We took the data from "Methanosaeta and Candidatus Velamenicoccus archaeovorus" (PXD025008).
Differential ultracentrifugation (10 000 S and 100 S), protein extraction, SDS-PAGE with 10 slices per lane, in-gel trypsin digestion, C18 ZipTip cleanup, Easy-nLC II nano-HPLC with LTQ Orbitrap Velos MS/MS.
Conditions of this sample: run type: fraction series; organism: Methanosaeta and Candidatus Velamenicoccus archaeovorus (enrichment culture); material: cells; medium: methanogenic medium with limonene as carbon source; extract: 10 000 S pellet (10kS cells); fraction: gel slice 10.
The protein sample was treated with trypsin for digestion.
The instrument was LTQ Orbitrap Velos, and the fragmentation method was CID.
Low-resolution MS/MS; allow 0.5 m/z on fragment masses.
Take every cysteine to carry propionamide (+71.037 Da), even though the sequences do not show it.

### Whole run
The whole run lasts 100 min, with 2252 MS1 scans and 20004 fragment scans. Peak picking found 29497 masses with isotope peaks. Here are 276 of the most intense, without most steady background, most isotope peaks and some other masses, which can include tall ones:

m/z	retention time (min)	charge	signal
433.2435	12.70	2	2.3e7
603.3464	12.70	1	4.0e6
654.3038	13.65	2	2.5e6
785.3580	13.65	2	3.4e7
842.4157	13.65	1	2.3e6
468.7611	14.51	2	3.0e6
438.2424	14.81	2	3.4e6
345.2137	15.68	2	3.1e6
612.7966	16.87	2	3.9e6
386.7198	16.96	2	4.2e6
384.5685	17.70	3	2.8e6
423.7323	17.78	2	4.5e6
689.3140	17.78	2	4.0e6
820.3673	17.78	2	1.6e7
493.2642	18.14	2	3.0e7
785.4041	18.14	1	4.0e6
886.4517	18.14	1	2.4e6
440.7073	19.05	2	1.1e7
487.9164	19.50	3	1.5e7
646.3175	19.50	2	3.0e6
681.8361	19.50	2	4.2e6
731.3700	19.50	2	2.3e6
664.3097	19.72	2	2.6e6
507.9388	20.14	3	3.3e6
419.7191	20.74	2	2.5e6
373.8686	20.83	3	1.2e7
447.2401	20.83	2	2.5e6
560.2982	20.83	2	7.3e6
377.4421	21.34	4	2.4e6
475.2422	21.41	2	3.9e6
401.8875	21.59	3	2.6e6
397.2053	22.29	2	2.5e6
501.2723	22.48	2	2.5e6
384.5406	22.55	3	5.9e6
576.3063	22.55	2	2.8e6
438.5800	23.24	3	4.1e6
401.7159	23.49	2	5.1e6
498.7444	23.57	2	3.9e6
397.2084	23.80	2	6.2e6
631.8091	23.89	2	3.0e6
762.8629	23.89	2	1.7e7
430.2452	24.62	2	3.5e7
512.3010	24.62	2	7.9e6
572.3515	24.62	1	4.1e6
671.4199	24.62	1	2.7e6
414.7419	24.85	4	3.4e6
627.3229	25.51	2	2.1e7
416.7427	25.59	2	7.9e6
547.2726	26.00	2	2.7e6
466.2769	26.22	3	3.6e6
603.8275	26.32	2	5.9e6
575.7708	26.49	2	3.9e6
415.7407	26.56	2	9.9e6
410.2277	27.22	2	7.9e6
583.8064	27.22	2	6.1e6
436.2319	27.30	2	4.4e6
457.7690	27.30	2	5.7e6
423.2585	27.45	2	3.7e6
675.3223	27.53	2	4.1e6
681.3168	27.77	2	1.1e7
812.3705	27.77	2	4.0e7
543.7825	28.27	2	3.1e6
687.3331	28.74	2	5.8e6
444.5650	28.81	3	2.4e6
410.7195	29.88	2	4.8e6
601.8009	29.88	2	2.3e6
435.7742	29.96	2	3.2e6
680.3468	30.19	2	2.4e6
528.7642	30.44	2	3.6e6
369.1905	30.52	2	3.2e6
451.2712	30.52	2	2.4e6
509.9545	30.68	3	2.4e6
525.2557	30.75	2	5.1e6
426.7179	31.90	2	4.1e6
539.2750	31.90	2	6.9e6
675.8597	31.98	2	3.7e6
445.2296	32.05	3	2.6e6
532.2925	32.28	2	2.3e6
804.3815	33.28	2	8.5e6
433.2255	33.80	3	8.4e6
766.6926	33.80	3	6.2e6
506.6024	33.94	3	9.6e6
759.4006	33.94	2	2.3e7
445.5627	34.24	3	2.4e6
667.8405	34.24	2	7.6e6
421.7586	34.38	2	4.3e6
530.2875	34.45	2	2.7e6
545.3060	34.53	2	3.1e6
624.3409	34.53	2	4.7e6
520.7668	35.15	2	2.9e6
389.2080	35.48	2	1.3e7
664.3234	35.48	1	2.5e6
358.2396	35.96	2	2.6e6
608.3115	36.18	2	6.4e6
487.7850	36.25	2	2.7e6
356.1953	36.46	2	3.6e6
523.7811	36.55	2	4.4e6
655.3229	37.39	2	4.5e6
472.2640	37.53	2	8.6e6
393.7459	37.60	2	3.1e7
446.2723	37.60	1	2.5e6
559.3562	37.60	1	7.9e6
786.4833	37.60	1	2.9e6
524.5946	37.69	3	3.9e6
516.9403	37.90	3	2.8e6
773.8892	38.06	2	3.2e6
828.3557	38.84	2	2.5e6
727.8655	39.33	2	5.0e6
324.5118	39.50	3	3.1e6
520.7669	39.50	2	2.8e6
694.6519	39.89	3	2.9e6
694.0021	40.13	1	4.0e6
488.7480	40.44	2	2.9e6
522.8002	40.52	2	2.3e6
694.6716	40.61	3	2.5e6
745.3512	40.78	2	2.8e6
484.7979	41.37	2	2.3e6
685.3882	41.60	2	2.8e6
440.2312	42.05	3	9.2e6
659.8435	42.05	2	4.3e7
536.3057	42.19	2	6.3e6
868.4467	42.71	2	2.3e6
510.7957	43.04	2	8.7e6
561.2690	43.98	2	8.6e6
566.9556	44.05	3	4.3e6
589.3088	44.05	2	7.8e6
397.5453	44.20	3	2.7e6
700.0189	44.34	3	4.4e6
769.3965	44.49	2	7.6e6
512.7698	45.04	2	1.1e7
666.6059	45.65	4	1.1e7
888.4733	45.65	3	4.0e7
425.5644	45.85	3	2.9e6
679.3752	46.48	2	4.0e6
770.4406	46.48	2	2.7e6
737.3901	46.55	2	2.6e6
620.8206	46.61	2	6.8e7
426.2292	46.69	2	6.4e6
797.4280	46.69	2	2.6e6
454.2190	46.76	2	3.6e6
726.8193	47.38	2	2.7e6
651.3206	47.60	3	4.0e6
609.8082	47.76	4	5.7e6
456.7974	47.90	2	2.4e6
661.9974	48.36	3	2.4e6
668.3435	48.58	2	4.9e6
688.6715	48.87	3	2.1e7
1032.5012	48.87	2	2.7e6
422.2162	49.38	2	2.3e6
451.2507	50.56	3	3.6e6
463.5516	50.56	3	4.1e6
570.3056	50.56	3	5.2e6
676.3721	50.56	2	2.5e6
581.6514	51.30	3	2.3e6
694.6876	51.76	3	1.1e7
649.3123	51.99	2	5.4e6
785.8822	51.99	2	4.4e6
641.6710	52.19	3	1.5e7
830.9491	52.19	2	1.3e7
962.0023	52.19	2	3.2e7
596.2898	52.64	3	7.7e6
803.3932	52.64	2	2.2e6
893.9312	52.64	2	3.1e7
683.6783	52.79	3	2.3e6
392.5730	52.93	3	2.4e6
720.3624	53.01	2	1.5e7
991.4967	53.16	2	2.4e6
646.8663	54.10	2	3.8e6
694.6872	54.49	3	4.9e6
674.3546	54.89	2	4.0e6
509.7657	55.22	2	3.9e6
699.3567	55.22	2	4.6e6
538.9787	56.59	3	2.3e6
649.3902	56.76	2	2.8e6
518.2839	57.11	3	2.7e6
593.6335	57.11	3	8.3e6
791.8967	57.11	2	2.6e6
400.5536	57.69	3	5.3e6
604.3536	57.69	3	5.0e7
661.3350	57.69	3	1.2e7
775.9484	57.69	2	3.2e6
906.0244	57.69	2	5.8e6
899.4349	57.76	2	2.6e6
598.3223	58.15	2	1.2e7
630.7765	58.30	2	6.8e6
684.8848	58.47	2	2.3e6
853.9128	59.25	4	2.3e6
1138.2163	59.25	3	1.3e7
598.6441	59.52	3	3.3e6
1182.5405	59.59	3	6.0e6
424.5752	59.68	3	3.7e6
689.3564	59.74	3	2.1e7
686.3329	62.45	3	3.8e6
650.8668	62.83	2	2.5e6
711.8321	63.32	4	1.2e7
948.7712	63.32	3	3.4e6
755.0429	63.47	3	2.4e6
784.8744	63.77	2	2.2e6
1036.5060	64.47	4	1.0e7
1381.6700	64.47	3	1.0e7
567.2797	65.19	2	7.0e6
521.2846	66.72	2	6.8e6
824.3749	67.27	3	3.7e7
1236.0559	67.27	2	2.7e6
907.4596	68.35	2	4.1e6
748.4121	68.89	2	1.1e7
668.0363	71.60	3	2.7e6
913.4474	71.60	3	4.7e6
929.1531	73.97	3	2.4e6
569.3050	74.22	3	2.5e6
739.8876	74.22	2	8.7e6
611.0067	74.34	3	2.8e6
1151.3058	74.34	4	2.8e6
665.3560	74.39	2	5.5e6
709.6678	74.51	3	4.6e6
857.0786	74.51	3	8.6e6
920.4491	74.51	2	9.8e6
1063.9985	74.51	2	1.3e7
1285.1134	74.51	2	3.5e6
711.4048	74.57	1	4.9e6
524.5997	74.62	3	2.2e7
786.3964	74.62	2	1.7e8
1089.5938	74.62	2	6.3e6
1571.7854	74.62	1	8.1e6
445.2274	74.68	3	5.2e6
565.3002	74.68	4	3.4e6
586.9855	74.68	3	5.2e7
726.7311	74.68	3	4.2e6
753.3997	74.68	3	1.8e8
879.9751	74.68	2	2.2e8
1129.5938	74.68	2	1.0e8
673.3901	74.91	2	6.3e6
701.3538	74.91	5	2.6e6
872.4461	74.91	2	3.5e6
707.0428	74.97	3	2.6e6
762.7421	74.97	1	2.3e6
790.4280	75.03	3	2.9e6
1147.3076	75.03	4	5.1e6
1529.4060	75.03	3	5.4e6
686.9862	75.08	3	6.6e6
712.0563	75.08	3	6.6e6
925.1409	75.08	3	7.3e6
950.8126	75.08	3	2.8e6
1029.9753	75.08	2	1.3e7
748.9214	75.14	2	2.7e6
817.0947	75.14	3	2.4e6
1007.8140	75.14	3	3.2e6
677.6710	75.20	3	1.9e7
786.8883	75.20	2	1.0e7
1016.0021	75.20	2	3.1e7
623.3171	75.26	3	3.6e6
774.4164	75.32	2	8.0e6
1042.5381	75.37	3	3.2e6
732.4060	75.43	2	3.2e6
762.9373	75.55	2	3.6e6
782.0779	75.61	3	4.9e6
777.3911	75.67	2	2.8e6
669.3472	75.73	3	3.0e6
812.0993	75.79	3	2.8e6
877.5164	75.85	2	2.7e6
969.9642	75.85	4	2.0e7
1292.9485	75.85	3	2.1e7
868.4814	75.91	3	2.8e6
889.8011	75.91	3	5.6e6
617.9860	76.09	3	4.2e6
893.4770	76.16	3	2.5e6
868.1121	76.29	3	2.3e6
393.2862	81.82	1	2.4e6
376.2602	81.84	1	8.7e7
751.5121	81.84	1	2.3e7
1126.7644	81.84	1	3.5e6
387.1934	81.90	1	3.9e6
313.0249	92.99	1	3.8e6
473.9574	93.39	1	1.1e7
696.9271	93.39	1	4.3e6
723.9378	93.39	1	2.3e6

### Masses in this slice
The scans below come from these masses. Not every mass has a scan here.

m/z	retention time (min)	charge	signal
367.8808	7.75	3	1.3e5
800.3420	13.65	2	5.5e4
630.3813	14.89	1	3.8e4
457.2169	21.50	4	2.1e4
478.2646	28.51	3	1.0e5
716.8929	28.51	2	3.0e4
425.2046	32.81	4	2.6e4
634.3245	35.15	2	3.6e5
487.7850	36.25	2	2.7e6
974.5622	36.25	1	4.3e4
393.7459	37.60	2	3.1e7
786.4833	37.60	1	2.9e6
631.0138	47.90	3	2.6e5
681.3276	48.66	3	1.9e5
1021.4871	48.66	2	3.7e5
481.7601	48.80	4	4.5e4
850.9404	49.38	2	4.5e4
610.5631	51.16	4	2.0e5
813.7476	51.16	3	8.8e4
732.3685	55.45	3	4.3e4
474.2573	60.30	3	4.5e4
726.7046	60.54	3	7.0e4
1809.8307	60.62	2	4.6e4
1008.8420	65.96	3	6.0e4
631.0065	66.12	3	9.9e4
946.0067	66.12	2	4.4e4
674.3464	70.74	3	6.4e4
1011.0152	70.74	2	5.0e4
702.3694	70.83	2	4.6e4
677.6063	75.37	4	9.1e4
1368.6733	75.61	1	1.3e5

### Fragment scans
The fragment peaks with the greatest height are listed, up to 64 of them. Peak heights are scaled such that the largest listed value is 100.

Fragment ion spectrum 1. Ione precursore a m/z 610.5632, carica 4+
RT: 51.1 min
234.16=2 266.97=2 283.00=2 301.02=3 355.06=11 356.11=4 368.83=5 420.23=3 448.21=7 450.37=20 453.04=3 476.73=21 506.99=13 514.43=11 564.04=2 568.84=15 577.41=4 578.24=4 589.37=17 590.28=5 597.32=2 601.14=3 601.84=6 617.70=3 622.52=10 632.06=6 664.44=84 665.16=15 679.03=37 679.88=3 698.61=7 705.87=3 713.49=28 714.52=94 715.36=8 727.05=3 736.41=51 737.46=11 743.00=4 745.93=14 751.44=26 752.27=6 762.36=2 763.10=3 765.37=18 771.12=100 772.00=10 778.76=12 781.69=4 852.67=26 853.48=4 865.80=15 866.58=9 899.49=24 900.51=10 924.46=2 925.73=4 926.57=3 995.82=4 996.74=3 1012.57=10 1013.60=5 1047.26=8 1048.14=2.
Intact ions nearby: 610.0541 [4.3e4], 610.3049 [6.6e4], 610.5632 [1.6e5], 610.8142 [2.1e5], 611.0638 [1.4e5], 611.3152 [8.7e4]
Peak labels: 234.16 y2 +SK, 589.37 y5 +NQI, 736.41 y6 +F, 899.49 y7 +Y, 450.37 y7++, 1012.57 y8 +I, 506.99 y8++, 622.52 b11++, 679.03 b12++ +I, 714.52 b13++ +A, 476.73 b13+++, 771.12 b14++ +I, 514.43 b14+++, 852.67 b15++ +Y, 568.84 b15+++, 1047.26 b18++ +FNQ, 765.37 b20+++ +IS, 590.28 y5 isotope, 900.51 y7 isotope, 1013.60 y8 isotope
Candidate peptides:
  SSHPVESNKYNIAIYFNQISK, 99%

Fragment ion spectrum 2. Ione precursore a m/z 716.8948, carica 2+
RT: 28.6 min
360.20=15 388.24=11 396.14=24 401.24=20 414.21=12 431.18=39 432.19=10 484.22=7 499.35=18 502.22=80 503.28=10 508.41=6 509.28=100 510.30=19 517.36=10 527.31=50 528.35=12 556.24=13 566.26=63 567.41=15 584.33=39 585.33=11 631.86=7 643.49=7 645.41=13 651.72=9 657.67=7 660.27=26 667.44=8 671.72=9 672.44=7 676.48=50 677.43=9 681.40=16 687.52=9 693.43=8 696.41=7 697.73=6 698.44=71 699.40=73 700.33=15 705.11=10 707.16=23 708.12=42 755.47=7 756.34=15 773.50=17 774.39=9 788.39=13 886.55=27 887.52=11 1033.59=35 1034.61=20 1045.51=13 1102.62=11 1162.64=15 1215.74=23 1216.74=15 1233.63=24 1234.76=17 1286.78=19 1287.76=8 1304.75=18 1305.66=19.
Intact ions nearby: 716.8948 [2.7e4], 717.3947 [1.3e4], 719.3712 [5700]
Peak labels: 388.24 y4, 517.36 y5 +E, 645.41 y6 +Q, 773.50 y7 +Q, 886.55 y8 +I, 1033.59 y9 +F, 1162.64 y10 +E, 1233.63 y11 +A, 1304.75 y12 +A, 788.39 b7, 1045.51 b9 +QE, 1102.62 b10 +G, 1215.74 b11 +I, 1286.78 b12 +A, 499.35 y5-H2O, 755.47 y7-H2O, 508.41 y9-H2O++, 643.49 b6-NH3, 708.12 prec-H2O++, 774.39 y7 isotope, 887.52 y8 isotope, 1034.61 y9 isotope, 1216.74 b11 isotope, 1234.76 y11 isotope, 1305.66 y12 isotope
Candidate peptides:
  KAAEFIQQEGIAK, 99%

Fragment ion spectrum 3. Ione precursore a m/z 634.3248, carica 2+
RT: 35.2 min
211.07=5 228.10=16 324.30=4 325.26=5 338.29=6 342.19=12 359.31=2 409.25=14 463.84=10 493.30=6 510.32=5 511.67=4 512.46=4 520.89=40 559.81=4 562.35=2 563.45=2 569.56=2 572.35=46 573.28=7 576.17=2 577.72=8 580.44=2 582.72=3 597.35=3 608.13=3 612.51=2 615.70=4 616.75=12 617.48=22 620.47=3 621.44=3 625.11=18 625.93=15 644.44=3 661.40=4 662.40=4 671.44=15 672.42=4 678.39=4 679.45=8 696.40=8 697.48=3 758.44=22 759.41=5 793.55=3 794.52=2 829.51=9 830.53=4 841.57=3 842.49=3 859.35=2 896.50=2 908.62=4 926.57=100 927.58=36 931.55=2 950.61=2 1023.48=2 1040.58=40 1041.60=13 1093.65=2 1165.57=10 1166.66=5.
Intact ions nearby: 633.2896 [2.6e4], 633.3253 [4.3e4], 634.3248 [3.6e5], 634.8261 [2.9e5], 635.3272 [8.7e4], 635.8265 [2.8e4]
Peak labels: none made
Candidate peptides: none found

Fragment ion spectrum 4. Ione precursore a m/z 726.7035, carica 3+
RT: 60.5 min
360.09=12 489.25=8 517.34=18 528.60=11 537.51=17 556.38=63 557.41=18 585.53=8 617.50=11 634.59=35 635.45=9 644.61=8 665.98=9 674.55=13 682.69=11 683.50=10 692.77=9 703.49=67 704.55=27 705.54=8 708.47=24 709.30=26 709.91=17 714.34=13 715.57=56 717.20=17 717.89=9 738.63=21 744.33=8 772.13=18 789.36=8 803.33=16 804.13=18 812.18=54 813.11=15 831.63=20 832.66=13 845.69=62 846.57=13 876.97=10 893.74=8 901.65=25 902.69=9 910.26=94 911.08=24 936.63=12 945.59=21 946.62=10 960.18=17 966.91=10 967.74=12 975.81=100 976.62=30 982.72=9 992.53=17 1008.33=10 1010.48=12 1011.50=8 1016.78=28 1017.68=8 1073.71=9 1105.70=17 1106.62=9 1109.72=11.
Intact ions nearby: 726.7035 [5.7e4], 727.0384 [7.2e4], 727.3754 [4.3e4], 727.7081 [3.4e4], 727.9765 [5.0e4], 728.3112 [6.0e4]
Peak labels: 556.38 y5, 703.49 y6 +F, 831.63 y7 +Q, 945.59 y8 +N, 1073.71 y9 +Q, 537.51 y9++, 772.13 y13++, 845.69 y14++ +F, 910.26 y15++ +E, 975.81 y16++ +M, 489.25 b4, 992.53 b8, 617.50 b10++ +IQ, 674.55 b11++ +N, 738.63 b12++ +Q, 812.18 b13++ +F, 960.18 b16++ +PAQ, 1016.78 b17++ +I, 557.41 y5 isotope, 704.55 y6 isotope, 832.66 y7 isotope, 946.62 y8 isotope
Candidate peptides:
  NNMEFDKIIQNQFPAQIK, 99%

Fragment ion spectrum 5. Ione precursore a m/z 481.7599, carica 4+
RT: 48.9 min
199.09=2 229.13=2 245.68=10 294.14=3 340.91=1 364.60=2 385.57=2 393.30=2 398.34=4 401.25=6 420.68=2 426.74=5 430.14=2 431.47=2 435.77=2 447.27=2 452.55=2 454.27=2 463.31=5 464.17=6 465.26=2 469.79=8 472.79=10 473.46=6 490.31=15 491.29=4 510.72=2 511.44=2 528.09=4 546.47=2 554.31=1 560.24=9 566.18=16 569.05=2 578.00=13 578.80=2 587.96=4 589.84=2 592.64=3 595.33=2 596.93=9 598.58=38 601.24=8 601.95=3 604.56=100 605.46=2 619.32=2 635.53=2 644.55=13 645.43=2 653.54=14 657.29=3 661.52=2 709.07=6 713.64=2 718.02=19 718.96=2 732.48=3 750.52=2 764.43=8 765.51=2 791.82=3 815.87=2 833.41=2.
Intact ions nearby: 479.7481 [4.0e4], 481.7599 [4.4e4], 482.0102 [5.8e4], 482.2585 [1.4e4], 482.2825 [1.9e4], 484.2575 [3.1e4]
Peak labels: 294.14 y2 +FK, 490.31 y4 +PV, 245.68 y4++, 619.32 y5 +E, 732.48 y6 +L, 578.00 y10++, 635.53 y11++ +D, 566.18 y15+++, 604.56 y16+++ +D, 510.72 b9++, 596.93 b11++ +AT, 653.54 b12++ +L, 718.02 b13++ +E, 601.24 y5-H2O, 598.58 y16-H2O+++, 644.55 b12-H2O++, 491.29 y4 isotope
Candidate peptides:
  IDNPSKDLHATLEPVFK, 99%

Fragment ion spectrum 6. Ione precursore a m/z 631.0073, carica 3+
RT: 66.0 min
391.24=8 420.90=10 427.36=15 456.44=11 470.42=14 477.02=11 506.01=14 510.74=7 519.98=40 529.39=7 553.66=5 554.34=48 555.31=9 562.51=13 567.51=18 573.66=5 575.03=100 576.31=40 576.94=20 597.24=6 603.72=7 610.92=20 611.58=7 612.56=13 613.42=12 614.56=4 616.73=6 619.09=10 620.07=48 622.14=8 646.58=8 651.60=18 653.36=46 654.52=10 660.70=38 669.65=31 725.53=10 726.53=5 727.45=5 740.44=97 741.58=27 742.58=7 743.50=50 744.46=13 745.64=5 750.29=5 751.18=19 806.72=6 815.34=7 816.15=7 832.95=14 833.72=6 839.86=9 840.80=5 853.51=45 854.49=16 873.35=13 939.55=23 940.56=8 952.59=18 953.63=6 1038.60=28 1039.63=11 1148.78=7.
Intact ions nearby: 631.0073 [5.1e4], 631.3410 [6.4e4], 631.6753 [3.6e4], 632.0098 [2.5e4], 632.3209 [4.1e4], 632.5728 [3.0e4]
Peak labels: 391.24 y3 +EDK, 554.34 y4 +Y, 653.36 y5 +V, 740.44 y6 +S, 853.51 y7 +I, 427.36 y7++, 952.59 y8 +V, 477.02 y8++, 1148.78 y10 +PV, 575.03 y10++, 529.39 b5, 743.50 b7 +TL, 420.90 b8++ +P, 939.55 b9 +V, 470.42 b9++, 1038.60 b10 +V, 519.98 b10++, 576.31 b11++ +I, 620.07 b12++ +S, 669.65 b13++ +V, 751.18 b14++ +Y, 873.35 b16++ +ED, 725.53 b7-H2O, 567.51 b11-H2O++, 610.92 b12-H2O++, 660.70 b13-H2O++, 555.31 y4 isotope, 654.52 y5 isotope, 741.58 y6 isotope, 744.46 b7 isotope, 854.49 y7 isotope, 940.56 b9 isotope, 953.63 y8 isotope, 1039.63 b10 isotope
Candidate peptides:
  DKDGITLPVVISVYEDK, 99%

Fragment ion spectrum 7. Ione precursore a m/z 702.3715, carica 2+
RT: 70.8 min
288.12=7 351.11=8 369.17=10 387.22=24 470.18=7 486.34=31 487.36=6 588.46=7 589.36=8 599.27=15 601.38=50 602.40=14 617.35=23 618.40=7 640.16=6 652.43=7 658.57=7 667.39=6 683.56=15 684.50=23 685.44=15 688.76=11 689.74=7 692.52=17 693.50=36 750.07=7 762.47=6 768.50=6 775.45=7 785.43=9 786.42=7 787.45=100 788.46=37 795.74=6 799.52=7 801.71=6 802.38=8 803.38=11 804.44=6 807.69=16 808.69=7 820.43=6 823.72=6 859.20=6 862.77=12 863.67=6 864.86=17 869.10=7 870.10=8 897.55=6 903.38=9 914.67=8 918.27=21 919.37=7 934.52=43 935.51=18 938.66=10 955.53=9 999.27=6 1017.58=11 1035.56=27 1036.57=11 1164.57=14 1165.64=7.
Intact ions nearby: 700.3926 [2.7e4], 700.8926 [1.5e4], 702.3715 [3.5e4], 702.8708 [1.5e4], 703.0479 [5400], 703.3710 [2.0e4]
Peak labels: 288.12 y2 +LR, 387.22 y3 +V, 486.34 y4 +V, 601.38 y5 +D, 787.45 y6 +W, 934.52 y7 +F, 1035.56 y8 +T, 1164.57 y9 +E, 369.17 b3 +(-17.03)-QKE, 470.18 b4 +T, 617.35 b5 +F, 803.38 b6 +W, 918.27 b7 +D, 351.11 b3-H2O, 599.27 b5-H2O, 785.43 b6-H2O, 775.45 a6, 1017.58 y8-H2O or b8, 693.50 prec-H2O++, 487.36 y4 isotope, 602.40 y5 isotope, 618.40 b5 isotope, 788.46 y6 isotope, 804.44 b6 isotope, 919.37 b7 isotope, 935.51 y7 isotope, 1036.57 y8 isotope, 1165.64 y9 isotope
Candidate peptides:
  (-17.03)-QKETFWDVVLR, 99%

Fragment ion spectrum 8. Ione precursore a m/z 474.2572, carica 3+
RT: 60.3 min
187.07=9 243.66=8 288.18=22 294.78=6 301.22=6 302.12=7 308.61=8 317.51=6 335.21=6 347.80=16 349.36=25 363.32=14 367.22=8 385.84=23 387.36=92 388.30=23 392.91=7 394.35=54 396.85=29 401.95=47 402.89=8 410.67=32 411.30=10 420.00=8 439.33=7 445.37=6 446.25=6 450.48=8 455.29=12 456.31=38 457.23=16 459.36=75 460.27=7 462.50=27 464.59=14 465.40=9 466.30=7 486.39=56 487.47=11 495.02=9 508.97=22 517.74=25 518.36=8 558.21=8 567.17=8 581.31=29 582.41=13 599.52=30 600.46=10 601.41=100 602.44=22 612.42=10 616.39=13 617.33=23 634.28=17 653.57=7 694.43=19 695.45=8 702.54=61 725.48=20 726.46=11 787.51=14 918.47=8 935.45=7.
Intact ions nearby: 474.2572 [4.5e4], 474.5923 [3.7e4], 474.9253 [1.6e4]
Relative to scan 7, this peptide measures about 17.02 Da heavier. Shared peaks include scan 7's y2, y3, y4, y5 and y6. Shifted by that mass: that scan's b5 to 634.28, b7 to 935.45.
Peak labels: 288.18 y2 +LR, 387.36 y3 +V, 486.39 y4 +V, 243.66 y4++, 601.41 y5 +D, 301.22 y5++, 787.51 y6 +W, 394.35 y6++, 634.28 b5, 410.67 b6++ +W, 935.45 b7 +D, 517.74 b8++ +V, 617.33 b5-NH3, 401.95 b6-H2O++, 918.47 b7-NH3, 508.97 b8-H2O++, 388.30 y3 isotope, 487.47 y4 isotope, 602.44 y5 isotope
Candidate peptides:
  QKETFWDVVLR, 99%

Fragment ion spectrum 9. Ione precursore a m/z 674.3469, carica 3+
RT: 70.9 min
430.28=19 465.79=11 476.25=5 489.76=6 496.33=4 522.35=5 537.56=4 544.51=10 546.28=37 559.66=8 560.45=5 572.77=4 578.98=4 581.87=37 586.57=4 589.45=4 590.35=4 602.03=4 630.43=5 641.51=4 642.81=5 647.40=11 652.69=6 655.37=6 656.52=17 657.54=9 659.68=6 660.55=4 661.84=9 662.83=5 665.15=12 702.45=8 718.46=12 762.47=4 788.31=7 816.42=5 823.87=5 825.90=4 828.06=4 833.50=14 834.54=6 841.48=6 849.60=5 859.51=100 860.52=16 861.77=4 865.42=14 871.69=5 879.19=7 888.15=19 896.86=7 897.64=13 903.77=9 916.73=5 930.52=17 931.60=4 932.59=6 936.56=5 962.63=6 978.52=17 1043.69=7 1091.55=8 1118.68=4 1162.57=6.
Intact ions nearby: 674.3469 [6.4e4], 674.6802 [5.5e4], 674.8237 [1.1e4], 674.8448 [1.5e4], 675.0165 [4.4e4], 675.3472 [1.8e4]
Peak labels: 762.47 y7, 859.51 y8 +P, 430.28 y8++, 930.52 y9 +A, 465.79 y9++, 1043.69 y10 +I, 578.98 y11++ +I, 888.15 y16++, 865.42 b7, 978.52 b8 +I, 1091.55 b9 +I, 546.28 b9++, 1162.57 b10 +A, 581.87 b10++, 630.43 b11++ +P, 841.48 y8-H2O, 665.15 b12-H2O++, 860.52 y8 isotope, 931.60 y9 isotope
Candidate peptides:
  DMQFTEIIIAPSIQTEGK, 90%

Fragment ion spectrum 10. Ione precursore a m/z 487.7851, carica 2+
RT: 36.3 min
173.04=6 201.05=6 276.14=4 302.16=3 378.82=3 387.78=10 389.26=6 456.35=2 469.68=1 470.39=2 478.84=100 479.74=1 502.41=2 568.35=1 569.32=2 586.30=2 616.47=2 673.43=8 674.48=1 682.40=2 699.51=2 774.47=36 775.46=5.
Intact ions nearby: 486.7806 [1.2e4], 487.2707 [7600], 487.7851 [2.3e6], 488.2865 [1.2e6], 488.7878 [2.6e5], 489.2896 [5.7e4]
Peak labels: 276.14 y2 +TR, 389.26 y3 +L, 616.47 y5 +NI, 673.43 y6 +G, 774.47 y7 +T, 387.78 y7++, 201.05 b2 +SL, 302.16 b3 +T, 586.30 b6 +GNI, 699.51 b7 +L, 378.82 y7-H2O++, 568.35 b6-H2O, 569.32 b6-NH3, 682.40 b7-NH3, 173.04 a2, 478.84 prec-H2O++, 674.48 y6 isotope, 775.46 y7 isotope
Candidate peptides:
  SLTGNILTR, 99%

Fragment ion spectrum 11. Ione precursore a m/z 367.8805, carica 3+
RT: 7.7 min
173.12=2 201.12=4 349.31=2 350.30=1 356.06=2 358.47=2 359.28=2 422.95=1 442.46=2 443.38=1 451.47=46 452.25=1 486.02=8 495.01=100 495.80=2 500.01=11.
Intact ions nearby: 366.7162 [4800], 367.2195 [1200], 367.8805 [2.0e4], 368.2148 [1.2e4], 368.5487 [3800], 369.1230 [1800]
Peak labels: 451.47 y9++, 495.01 y10++ +S, 442.46 y9-H2O++, 486.02 y10-H2O++, 173.12 a2
Candidate peptides:
  ISGTATKPQAK, 99%

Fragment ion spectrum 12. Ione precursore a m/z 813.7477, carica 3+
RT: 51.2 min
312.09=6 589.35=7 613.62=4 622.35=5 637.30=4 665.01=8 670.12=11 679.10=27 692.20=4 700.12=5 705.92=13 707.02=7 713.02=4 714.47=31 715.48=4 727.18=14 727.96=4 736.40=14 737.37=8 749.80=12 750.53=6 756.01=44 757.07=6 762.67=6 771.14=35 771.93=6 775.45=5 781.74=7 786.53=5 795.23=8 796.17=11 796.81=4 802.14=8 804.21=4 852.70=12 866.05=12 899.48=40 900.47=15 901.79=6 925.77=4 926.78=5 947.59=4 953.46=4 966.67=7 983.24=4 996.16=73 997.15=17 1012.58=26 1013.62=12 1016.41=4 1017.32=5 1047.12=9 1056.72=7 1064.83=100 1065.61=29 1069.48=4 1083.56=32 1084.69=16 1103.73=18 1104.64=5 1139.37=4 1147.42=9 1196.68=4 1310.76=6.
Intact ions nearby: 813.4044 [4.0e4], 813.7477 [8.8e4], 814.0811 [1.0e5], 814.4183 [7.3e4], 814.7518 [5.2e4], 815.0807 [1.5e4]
Same neutral mass as scan 1, in a different charge state and at about the same time. Shared peaks include scan 1's b13++, b14++, b15++, b18++, y5, y6, y7 and y8.
Peak labels: 589.35 y5, 736.40 y6 +F, 899.48 y7 +Y, 1012.58 y8 +I, 1083.56 y9 +A, 1196.68 y10 +I, 1310.76 y11 +N, 1064.83 y18++, 756.01 y19+++ +H, 312.09 b3 +SSH, 637.30 b6 +PVE, 622.35 b11++, 679.10 b12++ +I, 714.47 b13++ +A, 771.14 b14++ +I, 852.70 b15++ +Y, 983.24 b17++ +FN, 1047.12 b18++ +Q, 1103.73 b19++ +I, 1147.42 b20++ +S, 670.12 b12-H2O++, 900.47 y7 isotope, 1013.62 y8 isotope, 1084.69 y9 isotope
Candidate peptides:
  SSHPVESNKYNIAIYFNQISK, 99%

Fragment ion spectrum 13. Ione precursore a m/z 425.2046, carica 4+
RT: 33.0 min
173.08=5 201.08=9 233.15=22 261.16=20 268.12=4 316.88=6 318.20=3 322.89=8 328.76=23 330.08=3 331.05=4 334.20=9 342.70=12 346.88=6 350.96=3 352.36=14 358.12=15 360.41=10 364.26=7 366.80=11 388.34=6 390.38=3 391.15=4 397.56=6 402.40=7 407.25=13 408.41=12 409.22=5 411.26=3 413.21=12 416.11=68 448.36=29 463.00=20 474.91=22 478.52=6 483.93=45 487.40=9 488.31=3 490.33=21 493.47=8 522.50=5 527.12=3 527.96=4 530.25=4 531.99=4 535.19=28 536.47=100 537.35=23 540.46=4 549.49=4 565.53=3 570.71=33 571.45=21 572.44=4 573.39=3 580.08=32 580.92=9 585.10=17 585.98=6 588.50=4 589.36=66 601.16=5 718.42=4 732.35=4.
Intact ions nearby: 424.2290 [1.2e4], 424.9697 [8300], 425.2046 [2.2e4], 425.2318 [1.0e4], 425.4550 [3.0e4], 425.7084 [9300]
Peak labels: 448.36 y8++, 483.93 y9++ +A, 549.49 y10++ +M, 358.12 b3 +GYH, 601.16 b5 +WG, 732.35 b6 +M, 474.91 y9-H2O++, 366.80 b6++ or y10+++, 487.40 b9-H2O++ or y13-H2O+++
Candidate peptides:
  GYHWGMATSHANLPR, 55%
  other, 45%

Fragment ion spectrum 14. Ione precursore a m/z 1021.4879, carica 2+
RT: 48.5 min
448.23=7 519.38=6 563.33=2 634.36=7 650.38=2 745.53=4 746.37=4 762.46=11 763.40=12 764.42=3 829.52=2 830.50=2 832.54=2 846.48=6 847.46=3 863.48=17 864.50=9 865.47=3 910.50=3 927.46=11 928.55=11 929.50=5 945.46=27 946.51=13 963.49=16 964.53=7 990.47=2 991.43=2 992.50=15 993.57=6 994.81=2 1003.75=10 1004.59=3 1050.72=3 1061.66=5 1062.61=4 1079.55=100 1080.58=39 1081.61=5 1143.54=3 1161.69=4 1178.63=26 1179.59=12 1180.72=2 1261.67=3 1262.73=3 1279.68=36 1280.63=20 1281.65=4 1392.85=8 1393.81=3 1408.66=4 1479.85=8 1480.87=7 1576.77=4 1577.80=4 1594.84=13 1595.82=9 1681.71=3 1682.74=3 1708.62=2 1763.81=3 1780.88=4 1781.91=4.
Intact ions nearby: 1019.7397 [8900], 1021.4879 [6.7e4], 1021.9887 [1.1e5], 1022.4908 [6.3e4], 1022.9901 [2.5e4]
Peak labels: 519.38 y5, 634.36 y6 +D, 762.46 y7 +Q, 863.48 y8 +T, 992.50 y9 +E, 1079.55 y10 +S, 1178.63 y11 +V, 1279.68 y12 +T, 1392.85 y13 +L, 1479.85 y14 +S, 1594.84 y15 +D, 563.33 b5, 650.38 b6 +S, 763.40 b7 +L, 864.50 b8 +T, 963.49 b9 +V, 1050.72 b10 +S, 1408.66 b13 +ETQ, 1681.71 b16 +DAS, 1780.88 b17 +V, 1061.66 y10-H2O, 1261.67 y12-H2O, 945.46 b9-H2O, 1763.81 b17-NH3, 764.42 b7 isotope, 865.47 b8 isotope, 964.53 b9 isotope, 993.57 y9 isotope, 1080.58 y10 isotope, 1393.81 y13 isotope, 1480.87 y14 isotope, 1595.82 y15 isotope, 1682.74 b16 isotope, 1781.91 b17 isotope
Candidate peptides:
  GYNIDSLTVSETQDASVSR, 99%

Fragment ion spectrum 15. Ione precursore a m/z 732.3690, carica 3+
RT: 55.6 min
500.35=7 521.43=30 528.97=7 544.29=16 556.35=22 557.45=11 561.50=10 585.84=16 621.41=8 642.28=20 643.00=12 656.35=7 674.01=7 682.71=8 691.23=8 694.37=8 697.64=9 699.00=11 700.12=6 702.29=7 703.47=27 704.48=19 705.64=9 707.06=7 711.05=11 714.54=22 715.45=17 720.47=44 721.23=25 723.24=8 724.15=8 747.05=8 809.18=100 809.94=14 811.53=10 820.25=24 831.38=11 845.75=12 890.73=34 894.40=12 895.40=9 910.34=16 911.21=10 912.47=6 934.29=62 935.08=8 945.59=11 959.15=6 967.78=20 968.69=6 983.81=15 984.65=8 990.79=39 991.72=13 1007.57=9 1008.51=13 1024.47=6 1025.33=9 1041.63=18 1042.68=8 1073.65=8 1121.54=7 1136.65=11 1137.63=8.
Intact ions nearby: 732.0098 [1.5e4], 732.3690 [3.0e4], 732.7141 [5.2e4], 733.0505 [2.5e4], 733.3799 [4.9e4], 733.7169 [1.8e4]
Peak labels: 556.35 y5, 703.47 y6 +F, 831.38 y7 +Q, 945.59 y8 +N, 1073.65 y9 +Q, 714.54 y12++ +KII, 845.75 y14++ +FD, 910.34 y15++ +E, 983.81 y16++ +M(+15.99), 1008.51 b8, 1121.54 b9 +I, 561.50 b9++, 682.71 b11++ +QN, 820.25 b13++ +QF, 1024.47 b17++, 959.15 b16-H2O++, 557.45 y5 isotope
Candidate peptides:
  NNM(+15.99)EFDKIIQNQFPAQIK via the M+1 peak, 98%

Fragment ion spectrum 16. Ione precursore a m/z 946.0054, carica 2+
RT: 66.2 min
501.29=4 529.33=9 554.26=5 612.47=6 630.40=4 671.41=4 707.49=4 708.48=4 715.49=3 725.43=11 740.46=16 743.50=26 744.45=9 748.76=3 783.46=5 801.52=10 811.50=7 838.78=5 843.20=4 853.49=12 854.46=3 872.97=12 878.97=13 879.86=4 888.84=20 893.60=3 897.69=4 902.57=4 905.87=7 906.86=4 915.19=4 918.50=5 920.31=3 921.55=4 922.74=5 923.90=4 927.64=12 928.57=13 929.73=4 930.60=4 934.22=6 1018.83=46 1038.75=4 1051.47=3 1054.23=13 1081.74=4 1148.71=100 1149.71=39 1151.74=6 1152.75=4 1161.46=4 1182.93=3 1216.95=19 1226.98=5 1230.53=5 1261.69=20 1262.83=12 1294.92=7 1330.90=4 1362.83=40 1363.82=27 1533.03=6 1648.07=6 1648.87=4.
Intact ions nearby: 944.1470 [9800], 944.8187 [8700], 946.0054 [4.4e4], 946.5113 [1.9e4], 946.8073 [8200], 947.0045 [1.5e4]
Same neutral mass as scan 6, in a different charge state and at about the same time. Shared peaks include scan 6's b5, b7, b10, b16++, y4, y6, y7 and y10.
Peak labels: 554.26 y4, 740.46 y6 +SV, 853.49 y7 +I, 1148.71 y10 +PVV, 1261.69 y11 +L, 1362.83 y12 +T, 1533.03 y14 +GI, 1648.07 y15 +D, 888.84 y16++ +K, 529.33 b5, 630.40 b6 +T, 743.50 b7 +L, 1038.75 b10 +PVV, 1151.74 b11 +I, 872.97 b16++, 612.47 b6-H2O, 725.43 b7-H2O, 921.55 b9-H2O, 501.29 a5, 715.49 a7, 744.45 b7 isotope, 854.46 y7 isotope, 1149.71 y10 isotope, 1152.75 b11 isotope, 1262.83 y11 isotope, 1363.82 y12 isotope
Candidate peptides:
  DKDGITLPVVISVYEDK, 99%

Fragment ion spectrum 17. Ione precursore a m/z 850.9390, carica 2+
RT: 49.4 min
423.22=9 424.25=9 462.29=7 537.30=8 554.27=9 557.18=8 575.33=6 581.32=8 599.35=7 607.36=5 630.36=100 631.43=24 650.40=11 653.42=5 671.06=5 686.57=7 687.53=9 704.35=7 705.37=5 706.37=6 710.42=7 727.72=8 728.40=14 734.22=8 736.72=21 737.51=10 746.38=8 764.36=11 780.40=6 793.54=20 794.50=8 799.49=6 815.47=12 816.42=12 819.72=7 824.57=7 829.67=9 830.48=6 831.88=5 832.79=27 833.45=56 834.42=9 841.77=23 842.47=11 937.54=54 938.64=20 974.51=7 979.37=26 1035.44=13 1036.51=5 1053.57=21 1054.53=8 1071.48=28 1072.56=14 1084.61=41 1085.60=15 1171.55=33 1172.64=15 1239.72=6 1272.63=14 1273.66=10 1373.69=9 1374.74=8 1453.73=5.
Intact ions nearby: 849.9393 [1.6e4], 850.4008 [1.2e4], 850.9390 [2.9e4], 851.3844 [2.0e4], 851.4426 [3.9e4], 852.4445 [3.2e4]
Peak labels: 462.29 y4, 630.36 y6 +PA, 793.54 y7 +Y, 937.54 y9 +SG, 1084.61 y10 +F, 1171.55 y11 +S, 1272.63 y12 +T, 1373.69 y13 +T, 687.53 y13++, 764.36 b7, 1071.48 b10 +SGY, 1239.72 b12 +PA, 1453.73 b14 +TL, 599.35 b6-H2O, 746.38 b7-H2O, 1053.57 b10-H2O, 833.45 y8-NH3 or b8-H2O, 841.77 prec-H2O++, 631.43 y6 isotope, 794.50 y7 isotope, 938.64 y9 isotope, 1054.53 b10-H2O isotope, 1072.56 b10 isotope, 1085.60 y10 isotope, 1172.64 y11 isotope, 1273.66 y12 isotope, 1374.74 y13 isotope
Candidate peptides:
  VEVTTSFSGYPATLTK, 99%

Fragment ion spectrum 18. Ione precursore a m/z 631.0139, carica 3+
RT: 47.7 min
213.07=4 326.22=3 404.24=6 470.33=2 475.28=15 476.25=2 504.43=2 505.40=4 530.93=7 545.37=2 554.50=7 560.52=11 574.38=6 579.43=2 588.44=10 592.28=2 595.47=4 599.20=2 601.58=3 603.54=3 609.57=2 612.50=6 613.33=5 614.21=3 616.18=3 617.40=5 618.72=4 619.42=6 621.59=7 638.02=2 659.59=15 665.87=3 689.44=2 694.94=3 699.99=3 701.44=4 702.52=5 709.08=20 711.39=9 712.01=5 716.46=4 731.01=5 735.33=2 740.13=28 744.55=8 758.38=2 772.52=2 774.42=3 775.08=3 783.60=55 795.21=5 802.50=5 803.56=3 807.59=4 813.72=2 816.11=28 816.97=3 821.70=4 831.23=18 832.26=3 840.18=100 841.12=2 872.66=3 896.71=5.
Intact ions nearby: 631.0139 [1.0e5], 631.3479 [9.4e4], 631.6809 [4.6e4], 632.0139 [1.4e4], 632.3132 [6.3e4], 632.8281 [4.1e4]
Peak labels: none made
Candidate peptides: no reliable match

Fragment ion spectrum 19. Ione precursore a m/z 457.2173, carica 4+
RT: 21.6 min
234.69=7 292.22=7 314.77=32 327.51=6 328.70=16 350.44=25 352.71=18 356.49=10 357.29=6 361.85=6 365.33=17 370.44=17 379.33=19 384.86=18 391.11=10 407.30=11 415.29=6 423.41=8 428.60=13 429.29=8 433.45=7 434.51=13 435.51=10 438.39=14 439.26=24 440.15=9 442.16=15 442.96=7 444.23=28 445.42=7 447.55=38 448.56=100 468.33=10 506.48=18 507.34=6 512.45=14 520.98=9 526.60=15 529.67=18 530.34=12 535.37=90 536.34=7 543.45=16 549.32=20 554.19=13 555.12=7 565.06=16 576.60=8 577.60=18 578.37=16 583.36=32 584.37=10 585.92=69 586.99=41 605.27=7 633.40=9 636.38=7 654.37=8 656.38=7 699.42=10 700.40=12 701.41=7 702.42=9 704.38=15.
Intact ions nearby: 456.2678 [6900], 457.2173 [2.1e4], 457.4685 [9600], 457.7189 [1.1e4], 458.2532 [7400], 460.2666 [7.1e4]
Peak labels: 468.33 y4, 234.69 y4++, 583.36 y5 +D, 654.37 y6 +A, 442.16 y8++ +DN, 535.37 y10++ +GE, 585.92 y11++ +T, 699.42 y13++ +NL, 429.29 b3 +YQH, 656.38 b5 +NL, 328.70 b5++, 529.67 b9++, 636.38 y6-H2O, 379.33 b6++ or y3-H2O, 584.37 y5 isotope
Candidate peptides:
  YQHNLTGEDNADAHLK, 99%

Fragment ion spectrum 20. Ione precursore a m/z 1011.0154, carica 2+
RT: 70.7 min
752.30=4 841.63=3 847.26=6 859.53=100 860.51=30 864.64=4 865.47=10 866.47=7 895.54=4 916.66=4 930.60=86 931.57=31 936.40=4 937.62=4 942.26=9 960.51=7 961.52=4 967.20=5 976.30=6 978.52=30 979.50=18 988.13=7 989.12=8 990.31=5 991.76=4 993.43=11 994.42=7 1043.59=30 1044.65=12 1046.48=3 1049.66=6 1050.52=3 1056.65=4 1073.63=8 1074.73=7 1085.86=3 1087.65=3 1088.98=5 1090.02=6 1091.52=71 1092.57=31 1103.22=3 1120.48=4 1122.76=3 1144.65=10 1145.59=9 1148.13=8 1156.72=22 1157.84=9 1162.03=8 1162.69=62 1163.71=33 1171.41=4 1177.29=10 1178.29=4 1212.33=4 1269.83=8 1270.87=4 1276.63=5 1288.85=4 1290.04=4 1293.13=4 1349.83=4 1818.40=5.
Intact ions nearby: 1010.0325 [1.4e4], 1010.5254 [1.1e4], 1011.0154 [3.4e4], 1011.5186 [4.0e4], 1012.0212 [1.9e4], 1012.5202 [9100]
The same neutral mass as scan 9, at another charge and at about the same time. The peaks in common include that scan's b7, b8, b9, b10, y8, y9 and y10.
Peak labels: 859.53 y8, 930.60 y9 +A, 1043.59 y10 +I, 1156.72 y11 +I, 1269.83 y12 +I, 752.30 b6, 865.47 b7 +I, 978.52 b8 +I, 1091.52 b9 +I, 1162.69 b10 +A, 960.51 b8-H2O, 1073.63 b9-H2O, 1144.65 b10-H2O, 860.51 y8 isotope, 866.47 b7 isotope, 931.57 y9 isotope, 979.50 b8 isotope, 1044.65 y10 isotope, 1092.57 b9 isotope, 1157.84 y11 isotope, 1163.71 b10 isotope, 1270.87 y12 isotope
Candidate peptides:
  DMQFTEIIIAPSIQTEGK, 90%

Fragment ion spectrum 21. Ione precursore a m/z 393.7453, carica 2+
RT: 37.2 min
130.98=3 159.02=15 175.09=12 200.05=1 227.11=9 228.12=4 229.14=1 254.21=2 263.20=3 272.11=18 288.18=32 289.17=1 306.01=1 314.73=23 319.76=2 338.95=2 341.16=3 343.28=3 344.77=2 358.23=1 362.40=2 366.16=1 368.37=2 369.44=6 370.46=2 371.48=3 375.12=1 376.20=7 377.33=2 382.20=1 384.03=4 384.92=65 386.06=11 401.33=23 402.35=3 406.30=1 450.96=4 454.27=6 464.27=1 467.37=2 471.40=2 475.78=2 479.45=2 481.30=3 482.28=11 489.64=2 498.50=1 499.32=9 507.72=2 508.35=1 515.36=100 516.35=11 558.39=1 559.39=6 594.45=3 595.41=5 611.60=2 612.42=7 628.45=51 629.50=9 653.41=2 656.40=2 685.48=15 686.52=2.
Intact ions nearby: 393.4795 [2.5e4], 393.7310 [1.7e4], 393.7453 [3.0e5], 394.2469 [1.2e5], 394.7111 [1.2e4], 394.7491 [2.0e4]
Peak labels: 175.09 y1 +R, 288.18 y2 +L, 401.33 y3 +L, 515.36 y4 +N, 628.45 y5 +L, 314.73 y5++, 685.48 y6 +G, 343.28 y6++, 159.02 b2 +TG, 272.11 b3 +L, 499.32 b5 +NL, 612.42 b6 +L, 481.30 b5-H2O, 482.28 b5-NH3, 594.45 b6-H2O, 595.41 b6-NH3, 384.92 prec-H2O++, 402.35 y3 isotope, 516.35 y4 isotope, 629.50 y5 isotope, 686.52 y6 isotope
Candidate peptides:
  TGLNLLR, 99%

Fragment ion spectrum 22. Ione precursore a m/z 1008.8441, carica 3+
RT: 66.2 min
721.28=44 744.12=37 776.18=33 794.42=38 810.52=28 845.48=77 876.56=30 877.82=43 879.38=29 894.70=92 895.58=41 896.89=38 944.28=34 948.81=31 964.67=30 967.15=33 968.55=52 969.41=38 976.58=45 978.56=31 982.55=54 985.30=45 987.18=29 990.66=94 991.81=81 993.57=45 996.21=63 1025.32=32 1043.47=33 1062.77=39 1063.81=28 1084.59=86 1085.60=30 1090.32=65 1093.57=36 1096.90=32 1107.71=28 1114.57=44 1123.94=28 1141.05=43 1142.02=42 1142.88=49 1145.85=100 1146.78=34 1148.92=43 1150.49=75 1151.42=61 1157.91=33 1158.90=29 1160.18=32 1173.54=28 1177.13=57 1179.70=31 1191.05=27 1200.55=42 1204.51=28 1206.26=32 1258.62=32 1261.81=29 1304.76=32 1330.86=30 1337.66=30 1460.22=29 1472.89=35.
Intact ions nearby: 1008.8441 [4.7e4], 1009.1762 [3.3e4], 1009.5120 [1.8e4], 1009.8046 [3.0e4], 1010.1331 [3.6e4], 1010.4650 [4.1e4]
Peak labels: none made
Candidate peptides: no peptide assigned

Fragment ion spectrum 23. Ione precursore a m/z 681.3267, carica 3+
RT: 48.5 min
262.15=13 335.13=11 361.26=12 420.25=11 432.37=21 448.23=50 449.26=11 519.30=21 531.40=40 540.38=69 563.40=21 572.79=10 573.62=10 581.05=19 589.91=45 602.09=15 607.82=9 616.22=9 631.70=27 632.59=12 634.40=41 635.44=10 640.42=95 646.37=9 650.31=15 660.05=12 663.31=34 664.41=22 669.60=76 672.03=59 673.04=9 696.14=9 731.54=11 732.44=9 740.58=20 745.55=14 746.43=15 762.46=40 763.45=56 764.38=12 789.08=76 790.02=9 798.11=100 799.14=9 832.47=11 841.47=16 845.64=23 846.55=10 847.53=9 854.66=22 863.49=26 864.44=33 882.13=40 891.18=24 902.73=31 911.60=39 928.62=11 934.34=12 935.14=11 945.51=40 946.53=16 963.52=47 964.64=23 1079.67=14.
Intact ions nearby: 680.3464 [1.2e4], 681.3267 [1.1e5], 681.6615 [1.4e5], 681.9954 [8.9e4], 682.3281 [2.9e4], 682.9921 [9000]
Same neutral mass as scan 14, in a different charge state and at about the same time. Shared peaks include scan 14's b7, b8, b9, y5, y6, y7, y8 and y10.
Peak labels: 262.15 y2 +SR, 361.26 y3 +V, 519.30 y5 +AS, 634.40 y6 +D, 762.46 y7 +Q, 863.49 y8 +T, 432.37 y8++, 1079.67 y10 +SE, 540.38 y10++, 589.91 y11++ +V, 640.42 y12++ +T, 740.58 y14++ +SL, 854.66 y16++ +ID, 911.60 y17++ +N, 335.13 b3 +GYN, 563.40 b5 +ID, 650.31 b6 +S, 763.45 b7 +L, 864.44 b8 +T, 963.52 b9 +V, 841.47 b16++, 891.18 b17++ +V, 746.43 b7-NH3, 832.47 b16-H2O++, 882.13 b17-H2O++, 420.25 a4, 448.23 b4 or y4, 789.08 b15-H2O++ or y15-H2O++, 798.11 y15++ or b15++, 635.44 y6 isotope, 764.38 b7 isotope, 964.64 b9 isotope
Candidate peptides:
  GYNIDSLTVSETQDASVSR, 99%

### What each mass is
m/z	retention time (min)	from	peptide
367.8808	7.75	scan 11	ISGTATKPQAK
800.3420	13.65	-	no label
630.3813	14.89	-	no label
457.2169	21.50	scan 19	YQHNLTGEDNADAHLK
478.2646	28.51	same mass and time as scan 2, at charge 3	KAAEFIQQEGIAK
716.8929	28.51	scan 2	KAAEFIQQEGIAK
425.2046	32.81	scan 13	GYHWGMATSHANLPR (uncertain)
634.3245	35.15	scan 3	no label
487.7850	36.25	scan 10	SLTGNILTR
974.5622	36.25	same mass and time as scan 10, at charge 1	SLTGNILTR
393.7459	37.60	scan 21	TGLNLLR
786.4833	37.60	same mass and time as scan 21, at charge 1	TGLNLLR
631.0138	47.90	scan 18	no label
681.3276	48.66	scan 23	GYNIDSLTVSETQDASVSR
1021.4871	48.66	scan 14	GYNIDSLTVSETQDASVSR
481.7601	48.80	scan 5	IDNPSKDLHATLEPVFK
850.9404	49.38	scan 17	VEVTTSFSGYPATLTK
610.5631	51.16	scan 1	SSHPVESNKYNIAIYFNQISK
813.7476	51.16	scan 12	SSHPVESNKYNIAIYFNQISK
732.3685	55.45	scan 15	NNM(+15.99)EFDKIIQNQFPAQIK via the M+1 peak
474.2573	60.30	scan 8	QKETFWDVVLR
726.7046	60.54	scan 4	NNMEFDKIIQNQFPAQIK
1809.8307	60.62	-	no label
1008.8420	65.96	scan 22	no label
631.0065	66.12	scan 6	DKDGITLPVVISVYEDK
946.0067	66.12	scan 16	DKDGITLPVVISVYEDK
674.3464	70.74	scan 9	DMQFTEIIIAPSIQTEGK
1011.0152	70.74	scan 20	DMQFTEIIIAPSIQTEGK
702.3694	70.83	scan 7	(-17.03)-QKETFWDVVLR
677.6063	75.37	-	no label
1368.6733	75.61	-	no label